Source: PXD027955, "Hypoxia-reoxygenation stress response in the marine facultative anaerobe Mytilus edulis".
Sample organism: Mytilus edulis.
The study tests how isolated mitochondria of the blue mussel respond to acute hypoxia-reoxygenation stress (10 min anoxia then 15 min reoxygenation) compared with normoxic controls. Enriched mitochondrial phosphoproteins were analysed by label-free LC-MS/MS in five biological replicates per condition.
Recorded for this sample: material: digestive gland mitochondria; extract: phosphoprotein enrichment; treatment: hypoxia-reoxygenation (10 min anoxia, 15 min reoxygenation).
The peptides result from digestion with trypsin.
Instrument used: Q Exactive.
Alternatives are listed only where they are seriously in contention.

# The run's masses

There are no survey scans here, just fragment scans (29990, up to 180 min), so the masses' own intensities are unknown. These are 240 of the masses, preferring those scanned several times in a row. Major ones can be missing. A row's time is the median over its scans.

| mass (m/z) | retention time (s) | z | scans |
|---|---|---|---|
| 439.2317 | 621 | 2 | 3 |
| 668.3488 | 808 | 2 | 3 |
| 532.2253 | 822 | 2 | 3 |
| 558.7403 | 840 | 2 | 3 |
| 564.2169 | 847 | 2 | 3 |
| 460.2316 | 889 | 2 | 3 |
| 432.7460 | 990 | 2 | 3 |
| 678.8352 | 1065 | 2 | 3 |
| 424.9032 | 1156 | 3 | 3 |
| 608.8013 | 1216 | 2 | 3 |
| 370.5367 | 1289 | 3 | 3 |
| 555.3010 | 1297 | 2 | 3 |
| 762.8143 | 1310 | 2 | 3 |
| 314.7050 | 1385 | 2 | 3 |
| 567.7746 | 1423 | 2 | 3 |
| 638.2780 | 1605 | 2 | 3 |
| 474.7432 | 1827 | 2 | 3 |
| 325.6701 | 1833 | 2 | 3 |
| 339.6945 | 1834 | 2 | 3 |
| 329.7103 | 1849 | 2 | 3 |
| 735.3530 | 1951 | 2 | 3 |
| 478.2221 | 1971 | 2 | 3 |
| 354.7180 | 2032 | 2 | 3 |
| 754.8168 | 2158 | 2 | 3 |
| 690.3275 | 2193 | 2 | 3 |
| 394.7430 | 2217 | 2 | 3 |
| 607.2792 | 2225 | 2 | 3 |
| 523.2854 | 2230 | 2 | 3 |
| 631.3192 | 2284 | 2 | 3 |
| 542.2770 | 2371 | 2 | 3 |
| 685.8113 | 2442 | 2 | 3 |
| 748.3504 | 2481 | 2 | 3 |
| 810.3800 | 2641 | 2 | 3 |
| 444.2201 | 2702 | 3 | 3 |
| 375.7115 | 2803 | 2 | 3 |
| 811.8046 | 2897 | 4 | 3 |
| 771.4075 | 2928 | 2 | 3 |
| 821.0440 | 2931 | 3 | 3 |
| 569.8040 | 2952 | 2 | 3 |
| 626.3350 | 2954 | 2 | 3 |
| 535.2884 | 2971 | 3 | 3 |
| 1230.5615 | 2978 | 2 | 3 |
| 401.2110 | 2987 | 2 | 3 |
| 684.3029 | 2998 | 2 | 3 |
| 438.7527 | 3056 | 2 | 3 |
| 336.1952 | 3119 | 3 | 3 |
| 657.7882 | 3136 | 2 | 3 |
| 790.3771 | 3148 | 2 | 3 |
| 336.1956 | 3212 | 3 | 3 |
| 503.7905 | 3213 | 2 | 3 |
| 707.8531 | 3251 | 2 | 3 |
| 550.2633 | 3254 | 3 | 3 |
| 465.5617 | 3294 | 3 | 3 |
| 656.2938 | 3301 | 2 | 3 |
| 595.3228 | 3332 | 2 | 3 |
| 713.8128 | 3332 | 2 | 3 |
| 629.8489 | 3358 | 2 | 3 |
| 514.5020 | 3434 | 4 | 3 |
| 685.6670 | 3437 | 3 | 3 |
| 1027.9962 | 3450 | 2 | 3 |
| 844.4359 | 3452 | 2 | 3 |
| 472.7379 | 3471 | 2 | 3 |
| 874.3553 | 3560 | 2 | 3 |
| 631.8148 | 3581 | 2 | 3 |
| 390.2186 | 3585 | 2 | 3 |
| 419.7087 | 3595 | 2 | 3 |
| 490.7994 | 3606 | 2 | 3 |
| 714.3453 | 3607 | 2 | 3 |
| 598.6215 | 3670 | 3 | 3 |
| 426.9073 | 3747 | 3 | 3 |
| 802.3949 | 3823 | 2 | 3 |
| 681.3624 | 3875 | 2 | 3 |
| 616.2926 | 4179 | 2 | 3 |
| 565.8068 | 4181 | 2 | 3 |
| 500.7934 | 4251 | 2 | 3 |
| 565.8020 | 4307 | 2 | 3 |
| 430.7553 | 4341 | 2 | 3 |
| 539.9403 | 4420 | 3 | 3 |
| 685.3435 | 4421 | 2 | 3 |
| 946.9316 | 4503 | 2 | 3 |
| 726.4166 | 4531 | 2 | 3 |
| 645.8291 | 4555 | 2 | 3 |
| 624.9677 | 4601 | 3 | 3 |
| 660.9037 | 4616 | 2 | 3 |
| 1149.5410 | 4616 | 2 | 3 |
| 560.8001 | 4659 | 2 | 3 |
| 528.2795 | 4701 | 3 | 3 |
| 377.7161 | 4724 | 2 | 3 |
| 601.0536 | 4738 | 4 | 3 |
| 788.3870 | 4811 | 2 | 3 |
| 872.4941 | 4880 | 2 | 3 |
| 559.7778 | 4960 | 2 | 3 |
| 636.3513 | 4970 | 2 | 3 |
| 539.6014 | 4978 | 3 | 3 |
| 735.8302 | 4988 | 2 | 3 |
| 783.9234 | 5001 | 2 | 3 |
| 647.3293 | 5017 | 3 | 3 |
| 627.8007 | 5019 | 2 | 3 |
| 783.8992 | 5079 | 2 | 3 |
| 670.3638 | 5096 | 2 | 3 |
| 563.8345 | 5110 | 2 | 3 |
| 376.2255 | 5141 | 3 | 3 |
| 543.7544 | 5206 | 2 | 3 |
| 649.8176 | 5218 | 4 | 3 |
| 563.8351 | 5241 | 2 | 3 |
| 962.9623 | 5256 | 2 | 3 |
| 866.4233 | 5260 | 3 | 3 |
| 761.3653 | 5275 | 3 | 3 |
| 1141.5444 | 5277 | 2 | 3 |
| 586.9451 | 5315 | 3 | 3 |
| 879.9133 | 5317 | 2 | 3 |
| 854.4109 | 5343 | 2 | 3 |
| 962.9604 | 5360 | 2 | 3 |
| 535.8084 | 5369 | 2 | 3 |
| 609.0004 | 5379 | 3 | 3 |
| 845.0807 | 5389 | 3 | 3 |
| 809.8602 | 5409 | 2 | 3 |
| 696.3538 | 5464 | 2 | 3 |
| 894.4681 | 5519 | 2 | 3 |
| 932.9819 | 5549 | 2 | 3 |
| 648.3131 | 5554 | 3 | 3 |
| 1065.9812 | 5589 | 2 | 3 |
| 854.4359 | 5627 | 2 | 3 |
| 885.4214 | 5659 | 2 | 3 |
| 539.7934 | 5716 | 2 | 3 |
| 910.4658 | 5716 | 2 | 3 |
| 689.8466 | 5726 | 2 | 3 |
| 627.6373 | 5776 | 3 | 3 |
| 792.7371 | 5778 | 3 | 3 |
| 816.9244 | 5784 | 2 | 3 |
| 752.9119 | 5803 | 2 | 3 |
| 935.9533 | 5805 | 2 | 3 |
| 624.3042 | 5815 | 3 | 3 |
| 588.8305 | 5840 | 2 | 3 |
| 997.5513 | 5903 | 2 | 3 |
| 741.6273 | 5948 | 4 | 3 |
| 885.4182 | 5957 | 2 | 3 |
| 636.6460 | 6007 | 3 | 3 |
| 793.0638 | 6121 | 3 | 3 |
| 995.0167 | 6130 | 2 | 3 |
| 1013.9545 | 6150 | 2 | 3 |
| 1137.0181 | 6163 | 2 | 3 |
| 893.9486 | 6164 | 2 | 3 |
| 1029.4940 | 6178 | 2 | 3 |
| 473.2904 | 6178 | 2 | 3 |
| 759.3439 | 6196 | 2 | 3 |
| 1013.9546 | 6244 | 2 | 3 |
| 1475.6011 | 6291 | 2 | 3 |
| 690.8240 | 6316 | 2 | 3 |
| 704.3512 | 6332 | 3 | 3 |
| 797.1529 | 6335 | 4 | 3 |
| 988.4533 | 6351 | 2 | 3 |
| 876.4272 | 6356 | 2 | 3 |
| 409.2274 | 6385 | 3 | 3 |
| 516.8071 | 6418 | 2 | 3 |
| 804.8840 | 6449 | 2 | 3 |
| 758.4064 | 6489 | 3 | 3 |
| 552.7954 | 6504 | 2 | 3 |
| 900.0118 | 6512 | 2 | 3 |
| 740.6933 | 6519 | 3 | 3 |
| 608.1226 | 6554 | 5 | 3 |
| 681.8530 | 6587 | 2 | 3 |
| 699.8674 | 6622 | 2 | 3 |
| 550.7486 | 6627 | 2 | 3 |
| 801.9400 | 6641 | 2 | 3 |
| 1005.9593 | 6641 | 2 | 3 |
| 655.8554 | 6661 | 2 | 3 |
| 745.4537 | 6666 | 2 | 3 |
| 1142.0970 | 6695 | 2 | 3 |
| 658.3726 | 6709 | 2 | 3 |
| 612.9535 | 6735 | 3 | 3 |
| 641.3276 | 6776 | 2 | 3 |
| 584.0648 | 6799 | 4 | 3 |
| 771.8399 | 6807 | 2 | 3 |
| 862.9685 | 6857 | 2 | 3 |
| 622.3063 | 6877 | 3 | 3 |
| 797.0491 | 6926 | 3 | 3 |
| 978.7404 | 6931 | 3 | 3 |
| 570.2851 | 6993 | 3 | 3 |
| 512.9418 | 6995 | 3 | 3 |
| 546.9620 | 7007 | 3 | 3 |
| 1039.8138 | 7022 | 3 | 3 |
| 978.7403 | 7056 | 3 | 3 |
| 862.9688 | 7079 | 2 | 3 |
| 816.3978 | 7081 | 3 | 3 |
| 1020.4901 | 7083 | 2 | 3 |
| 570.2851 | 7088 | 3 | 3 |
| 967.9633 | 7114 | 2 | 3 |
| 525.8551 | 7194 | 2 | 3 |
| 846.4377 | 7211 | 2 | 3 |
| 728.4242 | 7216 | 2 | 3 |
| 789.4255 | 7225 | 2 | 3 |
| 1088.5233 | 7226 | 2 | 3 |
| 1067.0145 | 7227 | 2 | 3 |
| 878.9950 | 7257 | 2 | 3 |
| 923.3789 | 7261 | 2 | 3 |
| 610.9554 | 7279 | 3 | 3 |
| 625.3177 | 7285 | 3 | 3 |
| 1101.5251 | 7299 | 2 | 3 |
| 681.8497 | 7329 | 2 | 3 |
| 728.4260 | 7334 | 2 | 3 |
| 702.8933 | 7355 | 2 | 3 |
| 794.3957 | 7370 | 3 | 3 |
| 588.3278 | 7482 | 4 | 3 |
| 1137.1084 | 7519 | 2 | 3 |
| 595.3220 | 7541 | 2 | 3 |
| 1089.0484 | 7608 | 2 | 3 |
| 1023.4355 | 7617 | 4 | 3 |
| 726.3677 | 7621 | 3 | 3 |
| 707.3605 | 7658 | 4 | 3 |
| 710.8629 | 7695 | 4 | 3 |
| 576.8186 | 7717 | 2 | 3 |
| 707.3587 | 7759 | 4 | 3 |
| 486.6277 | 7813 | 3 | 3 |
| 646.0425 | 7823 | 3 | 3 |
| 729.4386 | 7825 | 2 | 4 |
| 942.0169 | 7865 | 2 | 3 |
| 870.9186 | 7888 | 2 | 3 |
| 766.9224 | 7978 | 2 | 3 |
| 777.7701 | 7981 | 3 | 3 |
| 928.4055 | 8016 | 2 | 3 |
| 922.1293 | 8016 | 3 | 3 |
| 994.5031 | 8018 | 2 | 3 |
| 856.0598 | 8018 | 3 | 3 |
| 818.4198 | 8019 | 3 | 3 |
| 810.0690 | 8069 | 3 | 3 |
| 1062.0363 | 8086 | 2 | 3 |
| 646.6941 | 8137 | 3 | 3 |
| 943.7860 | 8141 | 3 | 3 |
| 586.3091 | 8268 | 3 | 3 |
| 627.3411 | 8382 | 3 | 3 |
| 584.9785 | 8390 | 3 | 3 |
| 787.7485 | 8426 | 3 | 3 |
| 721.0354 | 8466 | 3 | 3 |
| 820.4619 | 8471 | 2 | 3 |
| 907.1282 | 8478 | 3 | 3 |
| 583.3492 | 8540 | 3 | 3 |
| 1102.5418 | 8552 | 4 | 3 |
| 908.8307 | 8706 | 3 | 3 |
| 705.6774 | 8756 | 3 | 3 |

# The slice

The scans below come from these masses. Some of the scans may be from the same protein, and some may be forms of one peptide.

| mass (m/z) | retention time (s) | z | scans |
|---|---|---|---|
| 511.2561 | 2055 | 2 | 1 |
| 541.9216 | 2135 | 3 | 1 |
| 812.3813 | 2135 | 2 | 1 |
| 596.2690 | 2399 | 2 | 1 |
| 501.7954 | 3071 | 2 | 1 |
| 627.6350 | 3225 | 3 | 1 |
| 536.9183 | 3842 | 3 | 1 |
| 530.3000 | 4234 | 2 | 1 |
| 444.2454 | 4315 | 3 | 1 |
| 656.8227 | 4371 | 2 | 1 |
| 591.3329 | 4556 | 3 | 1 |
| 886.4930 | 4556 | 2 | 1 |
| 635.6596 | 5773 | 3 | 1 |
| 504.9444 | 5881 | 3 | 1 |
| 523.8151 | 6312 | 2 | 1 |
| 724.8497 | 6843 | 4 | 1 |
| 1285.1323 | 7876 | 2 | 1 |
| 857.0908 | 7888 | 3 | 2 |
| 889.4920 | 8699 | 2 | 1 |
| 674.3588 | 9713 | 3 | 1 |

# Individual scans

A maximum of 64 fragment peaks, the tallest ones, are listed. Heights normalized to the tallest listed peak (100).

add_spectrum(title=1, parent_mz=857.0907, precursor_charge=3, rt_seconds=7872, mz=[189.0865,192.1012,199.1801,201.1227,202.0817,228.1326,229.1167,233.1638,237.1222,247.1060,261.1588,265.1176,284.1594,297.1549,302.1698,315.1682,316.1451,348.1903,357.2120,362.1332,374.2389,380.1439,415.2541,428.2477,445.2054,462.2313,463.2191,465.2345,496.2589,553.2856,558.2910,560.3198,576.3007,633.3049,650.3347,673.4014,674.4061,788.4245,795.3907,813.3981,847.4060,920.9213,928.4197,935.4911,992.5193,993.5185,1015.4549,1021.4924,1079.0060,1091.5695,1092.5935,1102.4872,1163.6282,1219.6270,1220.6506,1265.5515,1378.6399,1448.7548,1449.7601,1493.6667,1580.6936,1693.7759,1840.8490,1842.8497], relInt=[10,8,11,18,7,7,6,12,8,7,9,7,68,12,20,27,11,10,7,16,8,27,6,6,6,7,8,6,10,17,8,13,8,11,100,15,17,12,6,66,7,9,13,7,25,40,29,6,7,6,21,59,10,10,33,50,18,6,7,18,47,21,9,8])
Annotation:
189.0865: b2+
201.1227: internal SL
202.0817: internal NS
228.1326: internal IN
229.1167: internal DL
233.1638: internal LF-CO
261.1588: internal LF
284.1594: b3-H2O+
297.1549: internal INS-H2O
302.1698: b3+
315.1682: internal INS
348.1903: internal SLF
415.2541: b4+
428.2477: internal LINS
462.2313: internal NSLF
463.2191: internal FLSD
496.2589: y4+
553.2856: y5+
633.3049: y6-NH3+
650.3347: y6+
795.3907: y7-H2O+
813.3981: y7+
920.9213: y16++
928.4197: y8+
1015.4549: y9+
1102.4872: y10+
1265.5515: y11+
1378.6399: y12+
1449.7601: b13-H2O+
1493.6667: y13+
1580.6936: y14+
1693.7759: y15+
1840.8490: y16+
Putative peptide: STLINSLFLSDLYSSDYPGPSHR, 99%
Source protein: SEPT7 (MEDL_45425, A0A8S3TVI5)

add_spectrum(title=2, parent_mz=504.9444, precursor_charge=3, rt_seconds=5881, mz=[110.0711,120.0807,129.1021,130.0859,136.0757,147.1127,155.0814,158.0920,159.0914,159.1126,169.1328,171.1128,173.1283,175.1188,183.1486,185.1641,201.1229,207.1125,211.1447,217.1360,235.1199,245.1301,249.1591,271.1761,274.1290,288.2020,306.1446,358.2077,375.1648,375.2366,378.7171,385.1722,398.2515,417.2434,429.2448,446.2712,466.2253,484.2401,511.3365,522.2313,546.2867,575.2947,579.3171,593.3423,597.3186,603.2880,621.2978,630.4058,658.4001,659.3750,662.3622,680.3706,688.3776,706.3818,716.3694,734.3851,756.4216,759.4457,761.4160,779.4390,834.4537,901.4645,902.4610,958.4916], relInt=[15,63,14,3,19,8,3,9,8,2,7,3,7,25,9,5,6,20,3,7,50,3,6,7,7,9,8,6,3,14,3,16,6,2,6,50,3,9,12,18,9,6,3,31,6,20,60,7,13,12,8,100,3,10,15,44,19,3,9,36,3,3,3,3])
Annotation:
110.0711: Imm-H
120.0807: Imm-F
158.0920: y1-NH3+
173.1283: internal SL-CO
175.1188: y1+
201.1229: internal SL
235.1199: b2+
271.1761: y2-NH3+
288.2020: y2+
306.1446: internal SFA
358.2077: y3-NH3+
375.2366: y3+
385.1722: internal PTAD
429.2448: y4-NH3+
446.2712: y4+
484.2401: internal PTADV
522.2313: b5+
593.3423: y5+
603.2880: b6-H2O+
621.2978: b6+
662.3622: y6-H2O+
680.3706: y6+
688.3776: y13++
716.3694: b7-H2O+
734.3851: b7+
779.4390: y7+
902.4610: b9-H2O+
Putative peptide: HPTADVLVSFASLR, 99%
Source protein: ATP citrate synthase (MEDL_46335, A0A8S3TIU1)

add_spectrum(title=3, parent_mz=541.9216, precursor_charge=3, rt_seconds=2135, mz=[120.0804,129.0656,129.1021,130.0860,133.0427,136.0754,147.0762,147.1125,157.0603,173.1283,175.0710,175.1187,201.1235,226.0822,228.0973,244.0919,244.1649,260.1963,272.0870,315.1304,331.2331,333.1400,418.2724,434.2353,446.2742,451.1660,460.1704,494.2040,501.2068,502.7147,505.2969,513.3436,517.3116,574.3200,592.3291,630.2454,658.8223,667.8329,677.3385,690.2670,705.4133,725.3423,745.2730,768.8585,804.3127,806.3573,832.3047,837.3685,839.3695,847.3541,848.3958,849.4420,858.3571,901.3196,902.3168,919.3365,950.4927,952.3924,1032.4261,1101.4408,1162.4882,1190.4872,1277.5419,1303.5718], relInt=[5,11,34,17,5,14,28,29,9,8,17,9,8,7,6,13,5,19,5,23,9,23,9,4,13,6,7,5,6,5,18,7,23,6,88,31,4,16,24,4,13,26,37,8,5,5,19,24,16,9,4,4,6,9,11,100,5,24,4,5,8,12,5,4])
Annotation:
129.1021: y1-H2O+
130.0860: y1-NH3+
147.0762: a2+
147.1125: y1+
157.0603: b2-H2O+
175.0710: b2+
201.1235: y4-NH3++
260.1963: y2+
272.0870: b3-H2O+
331.2331: y3+
333.1400: internal SSSA
451.1660: b8-H2O++
460.1704: b8++
501.2068: internal RDND
505.2969: y5+
574.3200: y6-H2O+
592.3291: y6+
658.8223: y12-H2O++
667.8329: y12++
690.2670: b6+
705.4133: y7+
725.3423: y13++
768.8585: y14++
804.3127: b7+
901.3196: b8-H2O+
902.3168: b8-NH3+
919.3365: b8+
1032.4261: b9+
1101.4408: b10-H2O+
Putative peptide: SSDERDNDISSSAIK, 99%
Source protein: Phosphoinositide phospholipase C (MEDL_50967, A0A8S3U4V6)
Probably mixed in: MDC(cam)C(cam)ASIAR/2 at m/z 542.22, with y1+ 175.1187, y4+ 446.2742, y5+ 517.3116, y6+ 677.3385, y7+ 837.3685, y8+ 952.3924

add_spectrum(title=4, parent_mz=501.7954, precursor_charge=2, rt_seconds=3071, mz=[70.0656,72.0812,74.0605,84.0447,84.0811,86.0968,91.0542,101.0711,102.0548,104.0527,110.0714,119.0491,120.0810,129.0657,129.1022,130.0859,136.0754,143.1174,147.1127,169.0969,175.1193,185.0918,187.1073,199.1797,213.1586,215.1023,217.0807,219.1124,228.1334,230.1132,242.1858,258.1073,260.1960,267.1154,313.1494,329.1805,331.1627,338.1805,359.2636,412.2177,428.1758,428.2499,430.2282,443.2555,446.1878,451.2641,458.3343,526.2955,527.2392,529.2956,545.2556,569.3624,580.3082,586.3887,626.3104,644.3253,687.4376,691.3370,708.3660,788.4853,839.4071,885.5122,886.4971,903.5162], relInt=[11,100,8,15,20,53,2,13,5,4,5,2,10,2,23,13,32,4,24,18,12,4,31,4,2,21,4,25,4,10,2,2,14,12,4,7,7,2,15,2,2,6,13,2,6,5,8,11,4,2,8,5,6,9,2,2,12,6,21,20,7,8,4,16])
Annotation:
72.0812: Imm-V
74.0605: Imm-T
84.0447: Imm-Q-NH3
84.0811: Imm-K-NH3
86.0968: Imm-L/I
101.0711: Imm-Q
129.1022: y1-H2O+
130.0859: y1-NH3+
147.1127: y1+
187.1073: a2+
213.1586: internal VL
215.1023: b2+
217.0807: internal DT
228.1334: internal QV
230.1132: internal TQ
242.1858: y2-H2O+
260.1960: y2+
313.1494: internal TTQ-H2O
329.1805: internal TQV
331.1627: internal TTQ
359.2636: y3+
428.2499: internal TQVV
430.2282: internal TTQV
443.2555: y8-H2O++
446.1878: internal DTTQ
458.3343: y4+
527.2392: b5-H2O+
545.2556: b5+
569.3624: y5-NH3+
586.3887: y5+
626.3104: b6-H2O+
644.3253: b6+
687.4376: y6+
788.4853: y7+
885.5122: y8-H2O+
903.5162: y8+
Putative peptide: VDTTQVVLK, 99%
Source protein: SEPT7 (MEDL_45425, A0A8S3TVI5)

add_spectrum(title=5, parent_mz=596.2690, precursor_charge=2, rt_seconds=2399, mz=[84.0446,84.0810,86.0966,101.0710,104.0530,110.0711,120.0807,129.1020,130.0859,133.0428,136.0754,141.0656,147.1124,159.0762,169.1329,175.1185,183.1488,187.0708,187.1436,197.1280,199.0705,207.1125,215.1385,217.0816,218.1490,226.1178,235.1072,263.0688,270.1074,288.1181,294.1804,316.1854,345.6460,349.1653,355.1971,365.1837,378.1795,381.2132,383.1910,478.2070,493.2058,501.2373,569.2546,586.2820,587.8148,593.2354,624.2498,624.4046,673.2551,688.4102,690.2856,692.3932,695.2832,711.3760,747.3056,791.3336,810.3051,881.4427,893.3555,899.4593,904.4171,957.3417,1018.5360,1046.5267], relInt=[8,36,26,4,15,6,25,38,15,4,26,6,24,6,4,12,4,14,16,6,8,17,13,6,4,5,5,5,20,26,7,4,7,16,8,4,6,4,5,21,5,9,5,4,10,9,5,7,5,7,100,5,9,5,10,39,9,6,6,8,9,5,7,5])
Annotation:
84.0446: Imm-E-H2O
86.0966: Imm-L/I
159.0762: a2+
175.1185: y1+
187.0708: b2+
187.1436: internal TL-CO
197.1280: internal TL-H2O
199.0705: internal DT-H2O
215.1385: internal TL
217.0816: internal DT
270.1074: b3-H2O+
288.1181: b3+
316.1854: internal TLT
345.6460: y5++
349.1653: y2+
383.1910: b4-H2O+
478.2070: y3+
593.2354: y4+
673.2551: y5-NH3+
690.2856: y5+
791.3336: y6+
904.4171: y7+
Putative peptide: ADTLTPDEC(pam)R, 90%
Source protein: SEPT7 (MEDL_45425, A0A8S3TVI5)

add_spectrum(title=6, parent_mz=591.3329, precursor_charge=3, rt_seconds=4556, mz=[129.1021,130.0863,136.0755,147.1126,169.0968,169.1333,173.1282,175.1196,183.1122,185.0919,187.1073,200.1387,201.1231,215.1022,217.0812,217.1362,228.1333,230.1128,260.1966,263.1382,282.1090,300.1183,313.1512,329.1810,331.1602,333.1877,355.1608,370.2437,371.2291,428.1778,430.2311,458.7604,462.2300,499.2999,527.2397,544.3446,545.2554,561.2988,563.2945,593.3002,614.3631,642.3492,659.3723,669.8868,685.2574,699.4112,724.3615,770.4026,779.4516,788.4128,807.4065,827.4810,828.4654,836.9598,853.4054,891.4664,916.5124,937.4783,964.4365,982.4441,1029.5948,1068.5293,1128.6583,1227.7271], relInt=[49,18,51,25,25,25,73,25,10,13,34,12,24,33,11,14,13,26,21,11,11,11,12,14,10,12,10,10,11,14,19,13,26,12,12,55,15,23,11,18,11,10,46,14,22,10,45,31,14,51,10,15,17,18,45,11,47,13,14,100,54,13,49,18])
Relative to scan 4, this peptide measures about 769.40 Da heavier. Shared peaks include scan 4's b2+, b5+, y1+ and y2+. Shifted by that mass: scan 4's y3+ to 1128.6583 (y10+ here), y4+ to 1227.7271 (y11+ here).
Annotation:
129.1021: y1-H2O+
130.0863: y1-NH3+
147.1126: y1+
187.1073: a2+
215.1022: b2+
260.1966: y2+
313.1512: internal TTQ-H2O
329.1810: internal TQV
331.1602: internal TTQ
370.2437: y3-H2O+
371.2291: y3-NH3+
430.2311: internal TTQV
458.7604: y8++
527.2397: b5-H2O+
544.3446: y5+
545.2554: b5+
614.3631: y11++
642.3492: y6-NH3+
659.3723: y6+
669.8868: y12-NH3++
770.4026: y7-H2O+
779.4516: y14++
788.4128: y7+
836.9598: y15++
916.5124: y8+
1029.5948: y9+
1128.6583: y10+
1227.7271: y11+
Putative peptide: VDTTQVVLKEN(deam)GVQLK, 99%
Source protein: SEPT7 (MEDL_45425, A0A8S3TVI5)

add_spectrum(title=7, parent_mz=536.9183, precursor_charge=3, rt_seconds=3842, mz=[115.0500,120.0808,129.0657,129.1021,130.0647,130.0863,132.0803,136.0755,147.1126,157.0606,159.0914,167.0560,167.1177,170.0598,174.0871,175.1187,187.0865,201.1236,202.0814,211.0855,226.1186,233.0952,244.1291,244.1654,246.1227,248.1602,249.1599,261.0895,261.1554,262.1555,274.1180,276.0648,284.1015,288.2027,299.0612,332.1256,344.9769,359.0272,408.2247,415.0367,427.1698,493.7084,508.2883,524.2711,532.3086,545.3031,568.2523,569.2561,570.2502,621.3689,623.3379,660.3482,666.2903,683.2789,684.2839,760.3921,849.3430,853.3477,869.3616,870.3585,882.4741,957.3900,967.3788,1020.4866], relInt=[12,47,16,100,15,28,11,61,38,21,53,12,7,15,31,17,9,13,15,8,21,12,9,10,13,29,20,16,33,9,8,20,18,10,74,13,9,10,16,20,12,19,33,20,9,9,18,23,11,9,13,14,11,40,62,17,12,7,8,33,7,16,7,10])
Annotation:
120.0808: Imm-F
129.1021: y1-H2O+
130.0863: y1-NH3+
147.1126: y1+
248.1602: y2+
493.7084: b8++
524.2711: y4+
623.3379: y5+
666.2903: y11-H2O++
760.3921: y6+
849.3430: b7+
1020.4866: y8+
Putative peptide: KMEAEMEHVFETK, 99%
Source protein: SEPT7 (MEDL_45425, A0A8S3TVI5)

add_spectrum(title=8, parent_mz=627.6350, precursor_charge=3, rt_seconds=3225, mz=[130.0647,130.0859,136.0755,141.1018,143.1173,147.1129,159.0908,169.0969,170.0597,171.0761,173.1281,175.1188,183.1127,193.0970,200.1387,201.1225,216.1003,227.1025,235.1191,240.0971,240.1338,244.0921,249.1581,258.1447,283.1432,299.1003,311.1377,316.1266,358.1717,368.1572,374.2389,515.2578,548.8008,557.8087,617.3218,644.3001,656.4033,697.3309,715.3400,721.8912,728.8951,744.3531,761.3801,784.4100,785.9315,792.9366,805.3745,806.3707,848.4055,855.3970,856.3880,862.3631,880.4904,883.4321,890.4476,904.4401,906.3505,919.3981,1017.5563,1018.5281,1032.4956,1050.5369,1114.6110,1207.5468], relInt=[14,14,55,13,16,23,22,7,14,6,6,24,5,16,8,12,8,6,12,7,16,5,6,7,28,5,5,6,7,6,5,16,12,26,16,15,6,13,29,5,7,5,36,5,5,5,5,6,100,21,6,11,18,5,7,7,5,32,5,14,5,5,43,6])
Annotation:
130.0859: y1-NH3+
147.1129: y1+
159.0908: Imm-W
173.1281: internal LS-CO
183.1127: b2-NH3+
200.1387: b2+
201.1225: internal LS
240.1338: internal GLS-H2O
244.0921: internal NE
258.1447: internal GLS
316.1266: internal WE
358.1717: b6++
374.2389: y3+
515.2578: b4+
617.3218: y5+
644.3001: b5+
697.3309: b6-H2O+
715.3400: b6+
744.3531: y7-NH3+
761.3801: y7+
848.4055: y8+
855.3970: b8-CH4SO+
862.3631: b7+
919.3981: b8+
1018.5281: y10+
1032.4956: b9+
Putative peptide: KAWEEAM(ox)GLSGSNENIK at M+1, 99%
Source protein: SEPT7 (MEDL_45425, A0A8S3TVI5)

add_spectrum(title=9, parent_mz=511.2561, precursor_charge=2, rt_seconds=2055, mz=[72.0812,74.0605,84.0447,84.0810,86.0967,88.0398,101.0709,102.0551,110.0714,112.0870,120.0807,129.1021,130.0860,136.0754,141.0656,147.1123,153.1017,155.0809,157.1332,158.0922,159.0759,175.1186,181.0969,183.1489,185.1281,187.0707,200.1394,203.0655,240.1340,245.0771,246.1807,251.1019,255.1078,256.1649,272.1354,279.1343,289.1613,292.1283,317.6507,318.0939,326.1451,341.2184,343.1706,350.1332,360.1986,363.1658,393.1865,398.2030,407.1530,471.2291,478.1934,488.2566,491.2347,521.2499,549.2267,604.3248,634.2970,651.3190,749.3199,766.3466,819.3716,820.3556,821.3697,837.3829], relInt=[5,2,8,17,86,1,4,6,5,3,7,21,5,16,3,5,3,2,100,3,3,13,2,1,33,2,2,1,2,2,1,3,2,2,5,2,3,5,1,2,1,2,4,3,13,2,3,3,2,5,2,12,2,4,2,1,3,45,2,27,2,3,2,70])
Annotation:
84.0447: Imm-Q-NH3
86.0967: Imm-L/I
88.0398: Imm-D
101.0709: Imm-Q
112.0870: Imm-R-NH3
136.0754: Imm-Y
157.1332: a2+
158.0922: y1-NH3+
159.0759: internal AD-CO
175.1186: y1+
185.1281: b2+
187.0707: internal AD
256.1649: b3+
272.1354: y2-NH3+
289.1613: y2+
292.1283: internal YQ
317.6507: y5-NH3++
343.1706: y3-NH3+
350.1332: internal ADY
360.1986: y3+
363.1658: internal YQA
407.1530: internal DYQ
471.2291: y4-NH3+
478.1934: internal ADYQ
488.2566: y4+
634.2970: y5-NH3+
651.3190: y5+
749.3199: y6-NH3+
766.3466: y6+
819.3716: y7-H2O+
820.3556: y7-NH3+
837.3829: y7+
Putative peptide: AIADYQANR, 99%
Source protein: Phosphoinositide phospholipase C (MEDL_50967, A0A8S3U4V6)

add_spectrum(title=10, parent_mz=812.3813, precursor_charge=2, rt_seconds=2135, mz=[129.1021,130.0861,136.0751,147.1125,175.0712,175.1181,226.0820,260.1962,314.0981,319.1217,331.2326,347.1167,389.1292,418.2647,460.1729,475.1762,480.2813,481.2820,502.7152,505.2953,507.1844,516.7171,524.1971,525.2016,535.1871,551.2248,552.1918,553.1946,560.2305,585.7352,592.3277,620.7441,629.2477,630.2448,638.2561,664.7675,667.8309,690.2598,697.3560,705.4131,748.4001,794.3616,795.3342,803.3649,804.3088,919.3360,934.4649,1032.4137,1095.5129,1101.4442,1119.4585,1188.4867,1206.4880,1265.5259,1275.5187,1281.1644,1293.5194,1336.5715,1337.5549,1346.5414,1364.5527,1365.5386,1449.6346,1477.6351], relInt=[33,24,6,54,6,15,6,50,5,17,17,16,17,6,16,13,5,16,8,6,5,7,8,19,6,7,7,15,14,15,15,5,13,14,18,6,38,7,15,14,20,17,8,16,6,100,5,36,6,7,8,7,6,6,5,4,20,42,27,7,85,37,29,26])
Same neutral mass as scan 3, at another charge and at about the same time. Shared peaks include that scan's b9+, y1+, y2+, y3+, y5+, y6+, y7+ and y12++.
Annotation:
129.1021: y1-H2O+
130.0861: y1-NH3+
147.1125: y1+
175.0712: b2+
260.1962: y2+
331.2326: y3+
418.2647: y4+
460.1729: b8++
505.2953: y5+
516.7171: b9++
551.2248: b10-H2O++
560.2305: b10++
592.3277: y6+
638.2561: b12-H2O++
667.8309: y12++
690.2598: b6+
705.4131: y7+
803.3649: precursor-H2O++
804.3088: b7+
919.3360: b8+
1032.4137: b9+
1101.4442: b10-H2O+
1119.4585: b10+
1188.4867: b11-H2O+
1206.4880: b11+
1265.5259: a12+
1275.5187: b12-H2O+
1293.5194: b12+
1346.5414: b13-H2O+
1364.5527: b13+
1449.6346: a14+
1477.6351: b14+
Putative peptide: SSDERDNDISSSAIK, 90%
Source protein: Phosphoinositide phospholipase C (MEDL_50967, A0A8S3U4V6)

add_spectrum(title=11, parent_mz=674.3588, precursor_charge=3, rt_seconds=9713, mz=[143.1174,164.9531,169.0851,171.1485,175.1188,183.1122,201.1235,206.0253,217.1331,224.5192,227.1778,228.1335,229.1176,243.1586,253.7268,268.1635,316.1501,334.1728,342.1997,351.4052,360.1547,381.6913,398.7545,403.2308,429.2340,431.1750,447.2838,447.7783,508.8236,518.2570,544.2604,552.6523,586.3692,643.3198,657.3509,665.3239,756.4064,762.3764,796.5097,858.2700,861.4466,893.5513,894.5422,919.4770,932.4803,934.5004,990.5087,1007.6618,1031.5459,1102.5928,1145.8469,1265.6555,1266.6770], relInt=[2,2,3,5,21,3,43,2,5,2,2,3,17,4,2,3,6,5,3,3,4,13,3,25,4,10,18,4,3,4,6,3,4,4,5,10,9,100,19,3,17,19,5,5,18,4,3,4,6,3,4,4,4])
Annotation:
175.1188: y1+
201.1235: a2+
229.1176: b2+
268.1635: internal AVP
316.1501: b3+
334.1728: internal VYA
342.1997: internal DLI
360.1547: internal PFD
381.6913: y6++
403.2308: y3+
429.2340: internal LSDL
431.1750: b4+
518.2570: y4+
544.2604: b5+
657.3509: b6+
665.3239: y5+
756.4064: b7+
762.3764: y6+
861.4466: y7+
919.4770: b8+
932.4803: y8+
990.5087: b9+
1031.5459: y9+
1102.5928: y10+
1265.6555: y11+
Putative peptide: DLSDLIVYAVAVPFDLDR, 99%
Source protein: Phosphoinositide phospholipase C (MEDL_50967, A0A8S3U4V6)

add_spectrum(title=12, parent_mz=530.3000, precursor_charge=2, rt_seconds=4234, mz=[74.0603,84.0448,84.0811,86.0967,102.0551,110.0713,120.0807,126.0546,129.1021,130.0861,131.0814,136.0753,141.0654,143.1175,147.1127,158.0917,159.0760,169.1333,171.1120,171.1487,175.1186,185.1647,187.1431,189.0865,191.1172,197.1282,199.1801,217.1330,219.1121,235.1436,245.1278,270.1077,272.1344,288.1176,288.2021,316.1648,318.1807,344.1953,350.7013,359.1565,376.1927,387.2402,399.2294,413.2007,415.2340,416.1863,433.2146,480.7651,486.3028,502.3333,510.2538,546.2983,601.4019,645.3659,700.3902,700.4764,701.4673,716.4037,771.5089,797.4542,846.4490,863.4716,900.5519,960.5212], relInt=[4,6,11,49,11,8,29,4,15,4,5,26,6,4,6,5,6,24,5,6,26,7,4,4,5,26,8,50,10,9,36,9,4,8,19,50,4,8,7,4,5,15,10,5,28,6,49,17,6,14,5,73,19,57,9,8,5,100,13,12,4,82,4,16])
Annotation:
86.0967: Imm-L/I
120.0807: Imm-F
143.1175: internal AV-CO
158.0917: y1-NH3+
169.1333: a2+
171.1120: internal AV
175.1186: y1+
191.1172: internal FA-CO
197.1282: b2+
217.1330: internal PF-CO
219.1121: internal FA
245.1278: internal PF
272.1344: y2-NH3+
316.1648: internal PFA
318.1807: internal FAV
344.1953: b3+
376.1927: y3+
387.2402: a4+
415.2340: b4+
416.1863: y4-NH3+
433.2146: y4+
480.7651: y9++
546.2983: y5+
645.3659: y6+
716.4037: y7+
846.4490: y8-NH3+
863.4716: y8+
960.5212: y9+
Putative peptide: VPFAVIGSNR, 99%
Source protein: SEPT7 (MEDL_45425, A0A8S3TVI5)

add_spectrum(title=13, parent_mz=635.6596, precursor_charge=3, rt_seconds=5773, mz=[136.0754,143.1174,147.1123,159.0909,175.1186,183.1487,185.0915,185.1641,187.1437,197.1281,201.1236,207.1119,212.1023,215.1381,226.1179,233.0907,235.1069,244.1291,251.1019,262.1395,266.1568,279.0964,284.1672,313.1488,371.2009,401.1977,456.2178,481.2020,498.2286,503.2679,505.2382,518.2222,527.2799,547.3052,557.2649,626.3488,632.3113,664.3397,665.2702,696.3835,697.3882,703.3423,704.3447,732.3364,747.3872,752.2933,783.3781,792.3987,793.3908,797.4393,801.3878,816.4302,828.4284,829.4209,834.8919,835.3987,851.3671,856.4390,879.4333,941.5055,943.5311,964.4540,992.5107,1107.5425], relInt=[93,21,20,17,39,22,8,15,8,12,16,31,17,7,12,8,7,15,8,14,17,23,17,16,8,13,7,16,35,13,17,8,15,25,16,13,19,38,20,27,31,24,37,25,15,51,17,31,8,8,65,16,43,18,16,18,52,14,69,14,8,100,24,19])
Annotation:
136.0754: Imm-Y
147.1123: y1+
226.1179: b2-H2O+
244.1291: b2+
284.1672: y2+
401.1977: y7++
456.2178: y4+
518.2222: internal PFTGD
527.2799: b5+
557.2649: y5+
626.3488: b6+
697.3882: b7+
704.3447: y6+
783.3781: y7-H2O+
801.3878: y7+
828.4284: b8+
941.5055: b9+
964.4540: y8+
Putative peptide: KDPSVVAMIYPFTGDHK, 99%
Source protein: ATP citrate synthase (MEDL_46335, A0A8S3TIU1)

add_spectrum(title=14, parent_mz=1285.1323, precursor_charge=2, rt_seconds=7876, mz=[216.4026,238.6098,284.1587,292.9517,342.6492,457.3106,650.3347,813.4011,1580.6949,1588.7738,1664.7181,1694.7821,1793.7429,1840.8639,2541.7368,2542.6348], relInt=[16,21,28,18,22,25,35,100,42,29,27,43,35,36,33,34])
Same neutral mass as scan 1, at another charge and at about the same time. The peaks in common include scan 1's y6+, y7+, y14+ and y16+.
Annotation:
284.1587: b3-H2O+
650.3347: y6+
813.4011: y7+
1580.6949: y14+
1840.8639: y16+
Putative peptide: STLINSLFLSDLYSSDYPGPSHR, 60%
Source protein: SEPT7 (MEDL_45425, A0A8S3TVI5), if the peptide is right

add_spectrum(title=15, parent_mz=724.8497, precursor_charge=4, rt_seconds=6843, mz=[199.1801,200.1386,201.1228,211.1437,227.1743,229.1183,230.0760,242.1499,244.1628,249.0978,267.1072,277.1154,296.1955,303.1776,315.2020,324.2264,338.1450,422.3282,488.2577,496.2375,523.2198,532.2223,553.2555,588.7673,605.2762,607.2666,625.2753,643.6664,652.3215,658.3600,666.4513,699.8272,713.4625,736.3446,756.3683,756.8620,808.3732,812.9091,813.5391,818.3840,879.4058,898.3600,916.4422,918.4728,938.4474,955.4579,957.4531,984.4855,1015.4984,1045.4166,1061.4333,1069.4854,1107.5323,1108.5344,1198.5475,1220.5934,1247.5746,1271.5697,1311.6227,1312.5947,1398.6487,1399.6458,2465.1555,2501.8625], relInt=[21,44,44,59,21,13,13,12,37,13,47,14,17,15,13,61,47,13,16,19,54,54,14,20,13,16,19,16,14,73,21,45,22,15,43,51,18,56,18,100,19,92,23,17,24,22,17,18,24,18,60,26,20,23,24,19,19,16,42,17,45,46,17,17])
Annotation:
199.1801: internal LI-CO
201.1228: internal LS
211.1437: internal PL
227.1743: internal LI
249.0978: b2-H2O+
267.1072: b2+
303.1776: y2+
324.2264: internal PLI
338.1450: b3+
488.2577: y4+
607.2666: b5-H2O+
625.2753: b5+
658.3600: y6+
699.8272: y12++
756.3683: y13++
812.9091: y14++
818.3840: y7+
898.3600: b8+
955.4579: y8+
1061.4333: b9+
1069.4854: y9+
1198.5475: y10+
1271.5697: b11+
1311.6227: y11+
1398.6487: y12+
1399.6458: y12+ M+1
2465.1555: b22+
Putative peptide: EHAWTASDYPLILSIENHC(cam)GLGQQR at M+1, 99%
Source protein: Phosphoinositide phospholipase C (MEDL_50967, A0A8S3U4V6)

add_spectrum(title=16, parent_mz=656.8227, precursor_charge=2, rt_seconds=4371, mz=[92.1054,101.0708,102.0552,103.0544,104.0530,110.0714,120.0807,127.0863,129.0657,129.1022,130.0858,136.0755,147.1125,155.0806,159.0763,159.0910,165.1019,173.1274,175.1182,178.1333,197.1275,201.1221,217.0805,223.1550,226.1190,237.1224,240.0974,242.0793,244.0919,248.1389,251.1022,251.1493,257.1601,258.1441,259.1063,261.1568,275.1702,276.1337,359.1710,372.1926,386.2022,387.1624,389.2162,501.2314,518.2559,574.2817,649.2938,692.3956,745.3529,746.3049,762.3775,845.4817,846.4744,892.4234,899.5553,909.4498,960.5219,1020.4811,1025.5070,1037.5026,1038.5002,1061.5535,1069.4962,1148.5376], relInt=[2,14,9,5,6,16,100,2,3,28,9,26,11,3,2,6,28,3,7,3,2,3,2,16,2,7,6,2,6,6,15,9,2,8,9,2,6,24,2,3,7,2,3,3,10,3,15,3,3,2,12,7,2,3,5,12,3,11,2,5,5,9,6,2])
Annotation:
101.0708: Imm-Q
102.0552: Imm-E
104.0530: Imm-M
120.0807: Imm-F
129.1022: y1-H2O+
130.0858: y1-NH3+
147.1125: y1+
244.0919: internal NE
248.1389: a2+
257.1601: y2-H2O+
258.1441: y2-NH3+
259.1063: b2-NH3+
261.1568: internal FL
275.1702: y2+
276.1337: b2+
359.1710: internal LMN
386.2022: y3-H2O+
387.1624: b3-NH3+
389.2162: internal QFL
501.2314: y4-NH3+
518.2559: y4+
574.2817: y9-H2O++
649.2938: y5+
745.3529: y6-NH3+
762.3775: y6+
892.4234: y7-NH3+
909.4498: y7+
1037.5026: y8+
1038.5002: y8+ M+1
Putative peptide: FQQFLMNEQK, 99%
Source protein: Phosphoinositide phospholipase C (MEDL_50967, A0A8S3U4V6)

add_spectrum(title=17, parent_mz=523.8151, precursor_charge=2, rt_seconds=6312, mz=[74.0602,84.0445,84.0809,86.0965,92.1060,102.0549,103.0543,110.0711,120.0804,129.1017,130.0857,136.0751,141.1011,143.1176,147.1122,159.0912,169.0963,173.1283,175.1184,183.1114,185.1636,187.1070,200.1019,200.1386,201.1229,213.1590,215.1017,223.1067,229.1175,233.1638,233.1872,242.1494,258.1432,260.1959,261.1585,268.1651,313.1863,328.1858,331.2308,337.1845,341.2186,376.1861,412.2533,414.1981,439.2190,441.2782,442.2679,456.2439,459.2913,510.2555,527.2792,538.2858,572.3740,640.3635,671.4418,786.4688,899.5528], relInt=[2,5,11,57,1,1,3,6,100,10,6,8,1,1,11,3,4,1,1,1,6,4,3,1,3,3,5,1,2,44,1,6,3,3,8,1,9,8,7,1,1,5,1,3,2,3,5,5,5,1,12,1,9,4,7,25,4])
Annotation:
84.0445: Imm-Q-NH3
84.0809: Imm-K-NH3
86.0965: Imm-L/I
120.0804: Imm-F
129.1017: y1-H2O+
130.0857: y1-NH3+
147.1122: y1+
185.1636: internal VI-CO
187.1070: internal DV-CO
200.1019: internal QA
201.1229: internal LD-CO
213.1590: internal VI
215.1017: internal DV
229.1175: internal LD
233.1638: a2+
242.1494: internal IQ
260.1959: y2+
261.1585: b2+
313.1863: internal IQA
328.1858: internal LDV
331.2308: y3+
341.2186: internal VIQ
376.1861: b3+
412.2533: internal VIQA
441.2782: y8-H2O++
442.2679: y4-NH3+
456.2439: internal DVIQ
459.2913: y4+
572.3740: y5+
671.4418: y6+
786.4688: y7+
899.5528: y8+
Putative peptide: FLDVIQAIK, 99%
Source protein: Phosphoinositide phospholipase C (MEDL_50967, A0A8S3U4V6)

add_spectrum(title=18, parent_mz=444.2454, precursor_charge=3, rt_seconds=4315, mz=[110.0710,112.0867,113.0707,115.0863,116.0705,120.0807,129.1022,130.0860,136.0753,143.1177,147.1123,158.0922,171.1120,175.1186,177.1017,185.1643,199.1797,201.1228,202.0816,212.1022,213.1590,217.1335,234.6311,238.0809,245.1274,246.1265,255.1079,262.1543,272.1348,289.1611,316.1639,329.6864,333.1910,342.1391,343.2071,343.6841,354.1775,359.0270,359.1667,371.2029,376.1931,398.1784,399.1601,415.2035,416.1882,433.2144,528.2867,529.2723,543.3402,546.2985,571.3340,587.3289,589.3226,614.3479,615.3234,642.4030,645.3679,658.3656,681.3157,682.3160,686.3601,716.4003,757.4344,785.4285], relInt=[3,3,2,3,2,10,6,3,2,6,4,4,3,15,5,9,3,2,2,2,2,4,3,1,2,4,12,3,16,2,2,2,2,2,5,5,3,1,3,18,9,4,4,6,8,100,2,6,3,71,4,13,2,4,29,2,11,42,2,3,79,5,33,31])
Relative to scan 12, this peptide measures about 271.13 Da heavier. Shared peaks include scan 12's y1+, y3+, y4+, y5+, y6+ and y7+. Moved by the same mass: that scan's b3+ to 615.3234 (b5+ here), b4+ to 686.3601 (b6+ here).
Annotation:
112.0867: Imm-R-NH3
120.0807: Imm-F
143.1177: internal AV-CO
158.0922: y1-NH3+
171.1120: internal AV
175.1186: y1+
177.1017: b3-H2O++
185.1643: internal VI-CO
202.0816: internal SN
213.1590: internal VI
217.1335: internal PF-CO
234.6311: b4++
245.1274: internal PF
255.1079: b2-NH3+
272.1348: b2+
289.1611: y2+
316.1639: internal PFA
343.2071: a3+
343.6841: b6++
354.1775: b3-NH3+
359.1667: y3-NH3+
371.2029: b3+
376.1931: y3+
415.2035: y4-H2O+
416.1882: y4-NH3+
433.2144: y4+
528.2867: y5-H2O+
529.2723: y5-NH3+
546.2985: y5+
587.3289: a5+
615.3234: b5+
645.3679: y6+
658.3656: a6+
686.3601: b6+
716.4003: y7+
757.4344: a7+
785.4285: b7+
Putative peptide: DRVPFAVIGSNR, 99%
Source protein: SEPT7 (MEDL_45425, A0A8S3TVI5)

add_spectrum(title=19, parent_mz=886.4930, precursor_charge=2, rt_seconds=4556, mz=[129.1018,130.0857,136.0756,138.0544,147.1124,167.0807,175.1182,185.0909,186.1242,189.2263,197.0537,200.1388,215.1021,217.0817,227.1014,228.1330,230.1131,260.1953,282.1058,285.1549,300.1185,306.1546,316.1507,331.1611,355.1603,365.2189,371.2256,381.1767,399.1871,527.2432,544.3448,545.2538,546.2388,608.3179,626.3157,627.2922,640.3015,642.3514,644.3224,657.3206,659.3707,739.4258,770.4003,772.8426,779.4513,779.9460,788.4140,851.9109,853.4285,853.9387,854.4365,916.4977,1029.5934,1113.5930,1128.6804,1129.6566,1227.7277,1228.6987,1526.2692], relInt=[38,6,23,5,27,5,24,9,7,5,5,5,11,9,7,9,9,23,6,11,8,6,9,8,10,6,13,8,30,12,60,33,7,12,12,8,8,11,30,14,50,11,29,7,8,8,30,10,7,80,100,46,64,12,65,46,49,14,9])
The same neutral mass as scan 6, in a different charge state and at about the same time. Recurring here: scan 6's y2+, y5+, y6+, y7+, y8+, y9+, y11+ and y14++.
Annotation:
129.1018: y1-H2O+
130.0857: y1-NH3+
147.1124: y1+
200.1388: internal QV-CO
215.1021: b2+
217.0817: internal DT
228.1330: internal QV
230.1131: internal TQ
260.1953: y2+
285.1549: internal GVQ
316.1507: b3+
331.1611: internal TTQ
371.2256: y3-NH3+
399.1871: b4-H2O+
527.2432: b5-H2O+
544.3448: y5+
545.2538: b5+
626.3157: b6-H2O+
627.2922: b6-NH3+
642.3514: y6-NH3+
644.3224: b6+
659.3707: y6+
770.4003: y7-H2O+
779.4513: y14++
779.9460: y14++ M+1
788.4140: y7+
916.4977: y8+
1029.5934: y9+
1227.7277: y11+
Putative peptide: VDTTQVVLKEN(deam)GVQLK, 98%
Source protein: SEPT7 (MEDL_45425, A0A8S3TVI5)

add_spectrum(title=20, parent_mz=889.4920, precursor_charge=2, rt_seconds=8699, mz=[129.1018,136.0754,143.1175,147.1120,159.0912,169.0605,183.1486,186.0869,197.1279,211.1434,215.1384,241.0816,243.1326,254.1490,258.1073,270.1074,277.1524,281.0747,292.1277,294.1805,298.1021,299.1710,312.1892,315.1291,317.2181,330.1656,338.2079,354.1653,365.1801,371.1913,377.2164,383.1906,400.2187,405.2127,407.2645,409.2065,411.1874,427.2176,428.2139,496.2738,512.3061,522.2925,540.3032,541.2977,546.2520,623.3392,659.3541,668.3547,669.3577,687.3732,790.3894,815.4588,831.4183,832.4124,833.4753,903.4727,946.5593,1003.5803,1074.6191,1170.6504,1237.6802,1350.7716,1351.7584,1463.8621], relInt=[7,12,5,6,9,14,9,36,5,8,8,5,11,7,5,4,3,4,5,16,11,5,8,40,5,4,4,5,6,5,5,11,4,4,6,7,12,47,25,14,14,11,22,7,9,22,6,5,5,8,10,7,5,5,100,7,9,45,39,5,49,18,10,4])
Annotation:
129.1018: y1-H2O+
136.0754: Imm-Y
147.1120: y1+
169.0605: b2-NH3+
183.1486: internal IP-CO
186.0869: b2+
197.1279: internal IT-H2O
211.1434: internal IP
215.1384: internal IT
243.1326: internal EL
258.1073: internal QE
277.1524: y2-NH3+
292.1277: internal YAG
294.1805: y2+
298.1021: b3-NH3+
312.1892: internal PIT
315.1291: b3+
330.1656: internal ITD
371.1913: internal QEL
400.2187: a4+
405.2127: internal LYAG
407.2645: y3+
411.1874: b4-NH3+
427.2176: internal PITD
428.2139: b4+
522.2925: y4+
540.3032: internal PITDI
541.2977: b5+
623.3392: y5+
687.3732: internal PITDIF
815.4588: y7-H2O+
832.4124: b8+
833.4753: y7+
946.5593: y8+
1003.5803: y9+
1074.6191: y10+
1237.6802: y11+
1350.7716: y12+
Putative peptide: GQELLYAGIPITDIFK, 99%
Source protein: ATP citrate synthase (MEDL_46335, A0A8S3TIU1)

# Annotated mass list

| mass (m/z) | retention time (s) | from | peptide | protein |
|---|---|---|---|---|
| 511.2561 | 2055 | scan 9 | AIADYQANR | Phosphoinositide phospholipase C (A0A8S3U4V6) |
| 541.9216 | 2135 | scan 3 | SSDERDNDISSSAIK | Phosphoinositide phospholipase C (A0A8S3U4V6) |
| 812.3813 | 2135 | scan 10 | SSDERDNDISSSAIK | Phosphoinositide phospholipase C (A0A8S3U4V6) |
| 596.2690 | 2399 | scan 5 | ADTLTPDEC(pam)R | SEPT7 (A0A8S3TVI5) |
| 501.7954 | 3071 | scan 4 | VDTTQVVLK | SEPT7 (A0A8S3TVI5) |
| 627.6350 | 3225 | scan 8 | KAWEEAM(ox)GLSGSNENIK at M+1 | SEPT7 (A0A8S3TVI5) |
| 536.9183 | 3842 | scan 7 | KMEAEMEHVFETK | SEPT7 (A0A8S3TVI5) |
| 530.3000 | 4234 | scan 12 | VPFAVIGSNR | SEPT7 (A0A8S3TVI5) |
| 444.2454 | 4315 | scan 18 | DRVPFAVIGSNR | SEPT7 (A0A8S3TVI5) |
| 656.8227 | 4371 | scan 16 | FQQFLMNEQK | Phosphoinositide phospholipase C (A0A8S3U4V6) |
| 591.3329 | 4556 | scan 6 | VDTTQVVLKEN(deam)GVQLK | SEPT7 (A0A8S3TVI5) |
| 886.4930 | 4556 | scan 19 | VDTTQVVLKEN(deam)GVQLK | SEPT7 (A0A8S3TVI5) |
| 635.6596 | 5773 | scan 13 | KDPSVVAMIYPFTGDHK | ATP citrate synthase (A0A8S3TIU1) |
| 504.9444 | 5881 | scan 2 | HPTADVLVSFASLR | ATP citrate synthase (A0A8S3TIU1) |
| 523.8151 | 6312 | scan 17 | FLDVIQAIK | Phosphoinositide phospholipase C (A0A8S3U4V6) |
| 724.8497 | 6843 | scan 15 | EHAWTASDYPLILSIENHC(cam)GLGQQR at M+1 | Phosphoinositide phospholipase C (A0A8S3U4V6) |
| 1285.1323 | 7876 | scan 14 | STLINSLFLSDLYSSDYPGPSHR (uncertain) | SEPT7 (A0A8S3TVI5), if the peptide is right |
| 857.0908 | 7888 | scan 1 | STLINSLFLSDLYSSDYPGPSHR | SEPT7 (A0A8S3TVI5) |
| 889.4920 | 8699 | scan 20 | GQELLYAGIPITDIFK | ATP citrate synthase (A0A8S3TIU1) |
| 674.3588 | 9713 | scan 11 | DLSDLIVYAVAVPFDLDR | Phosphoinositide phospholipase C (A0A8S3U4V6) |

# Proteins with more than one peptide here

- Scans 1, 4, 5, 6, 7, 8, 12, 18 and 19: 8 peptides of SEPT7 (MEDL_45425, A0A8S3TVI5). These scans cover residues 255-277, 284-299, 387-396, 433-444, 541-553 and 598-614 of its 625 residues. Scan 14 may belong here too.
- Scans 2, 13 and 20: 3 peptides of ATP citrate synthase (MEDL_46335, A0A8S3TIU1). These scans cover residues 598-614, 639-652 and 925-940 of its 1161 residues.
- Scans 3, 9, 10, 11, 15, 16 and 17: 6 peptides of Phosphoinositide phospholipase C (MEDL_50967, A0A8S3U4V6). These scans cover residues 239-248, 354-387, 445-459, 784-792 and 919-936 of its 982 residues.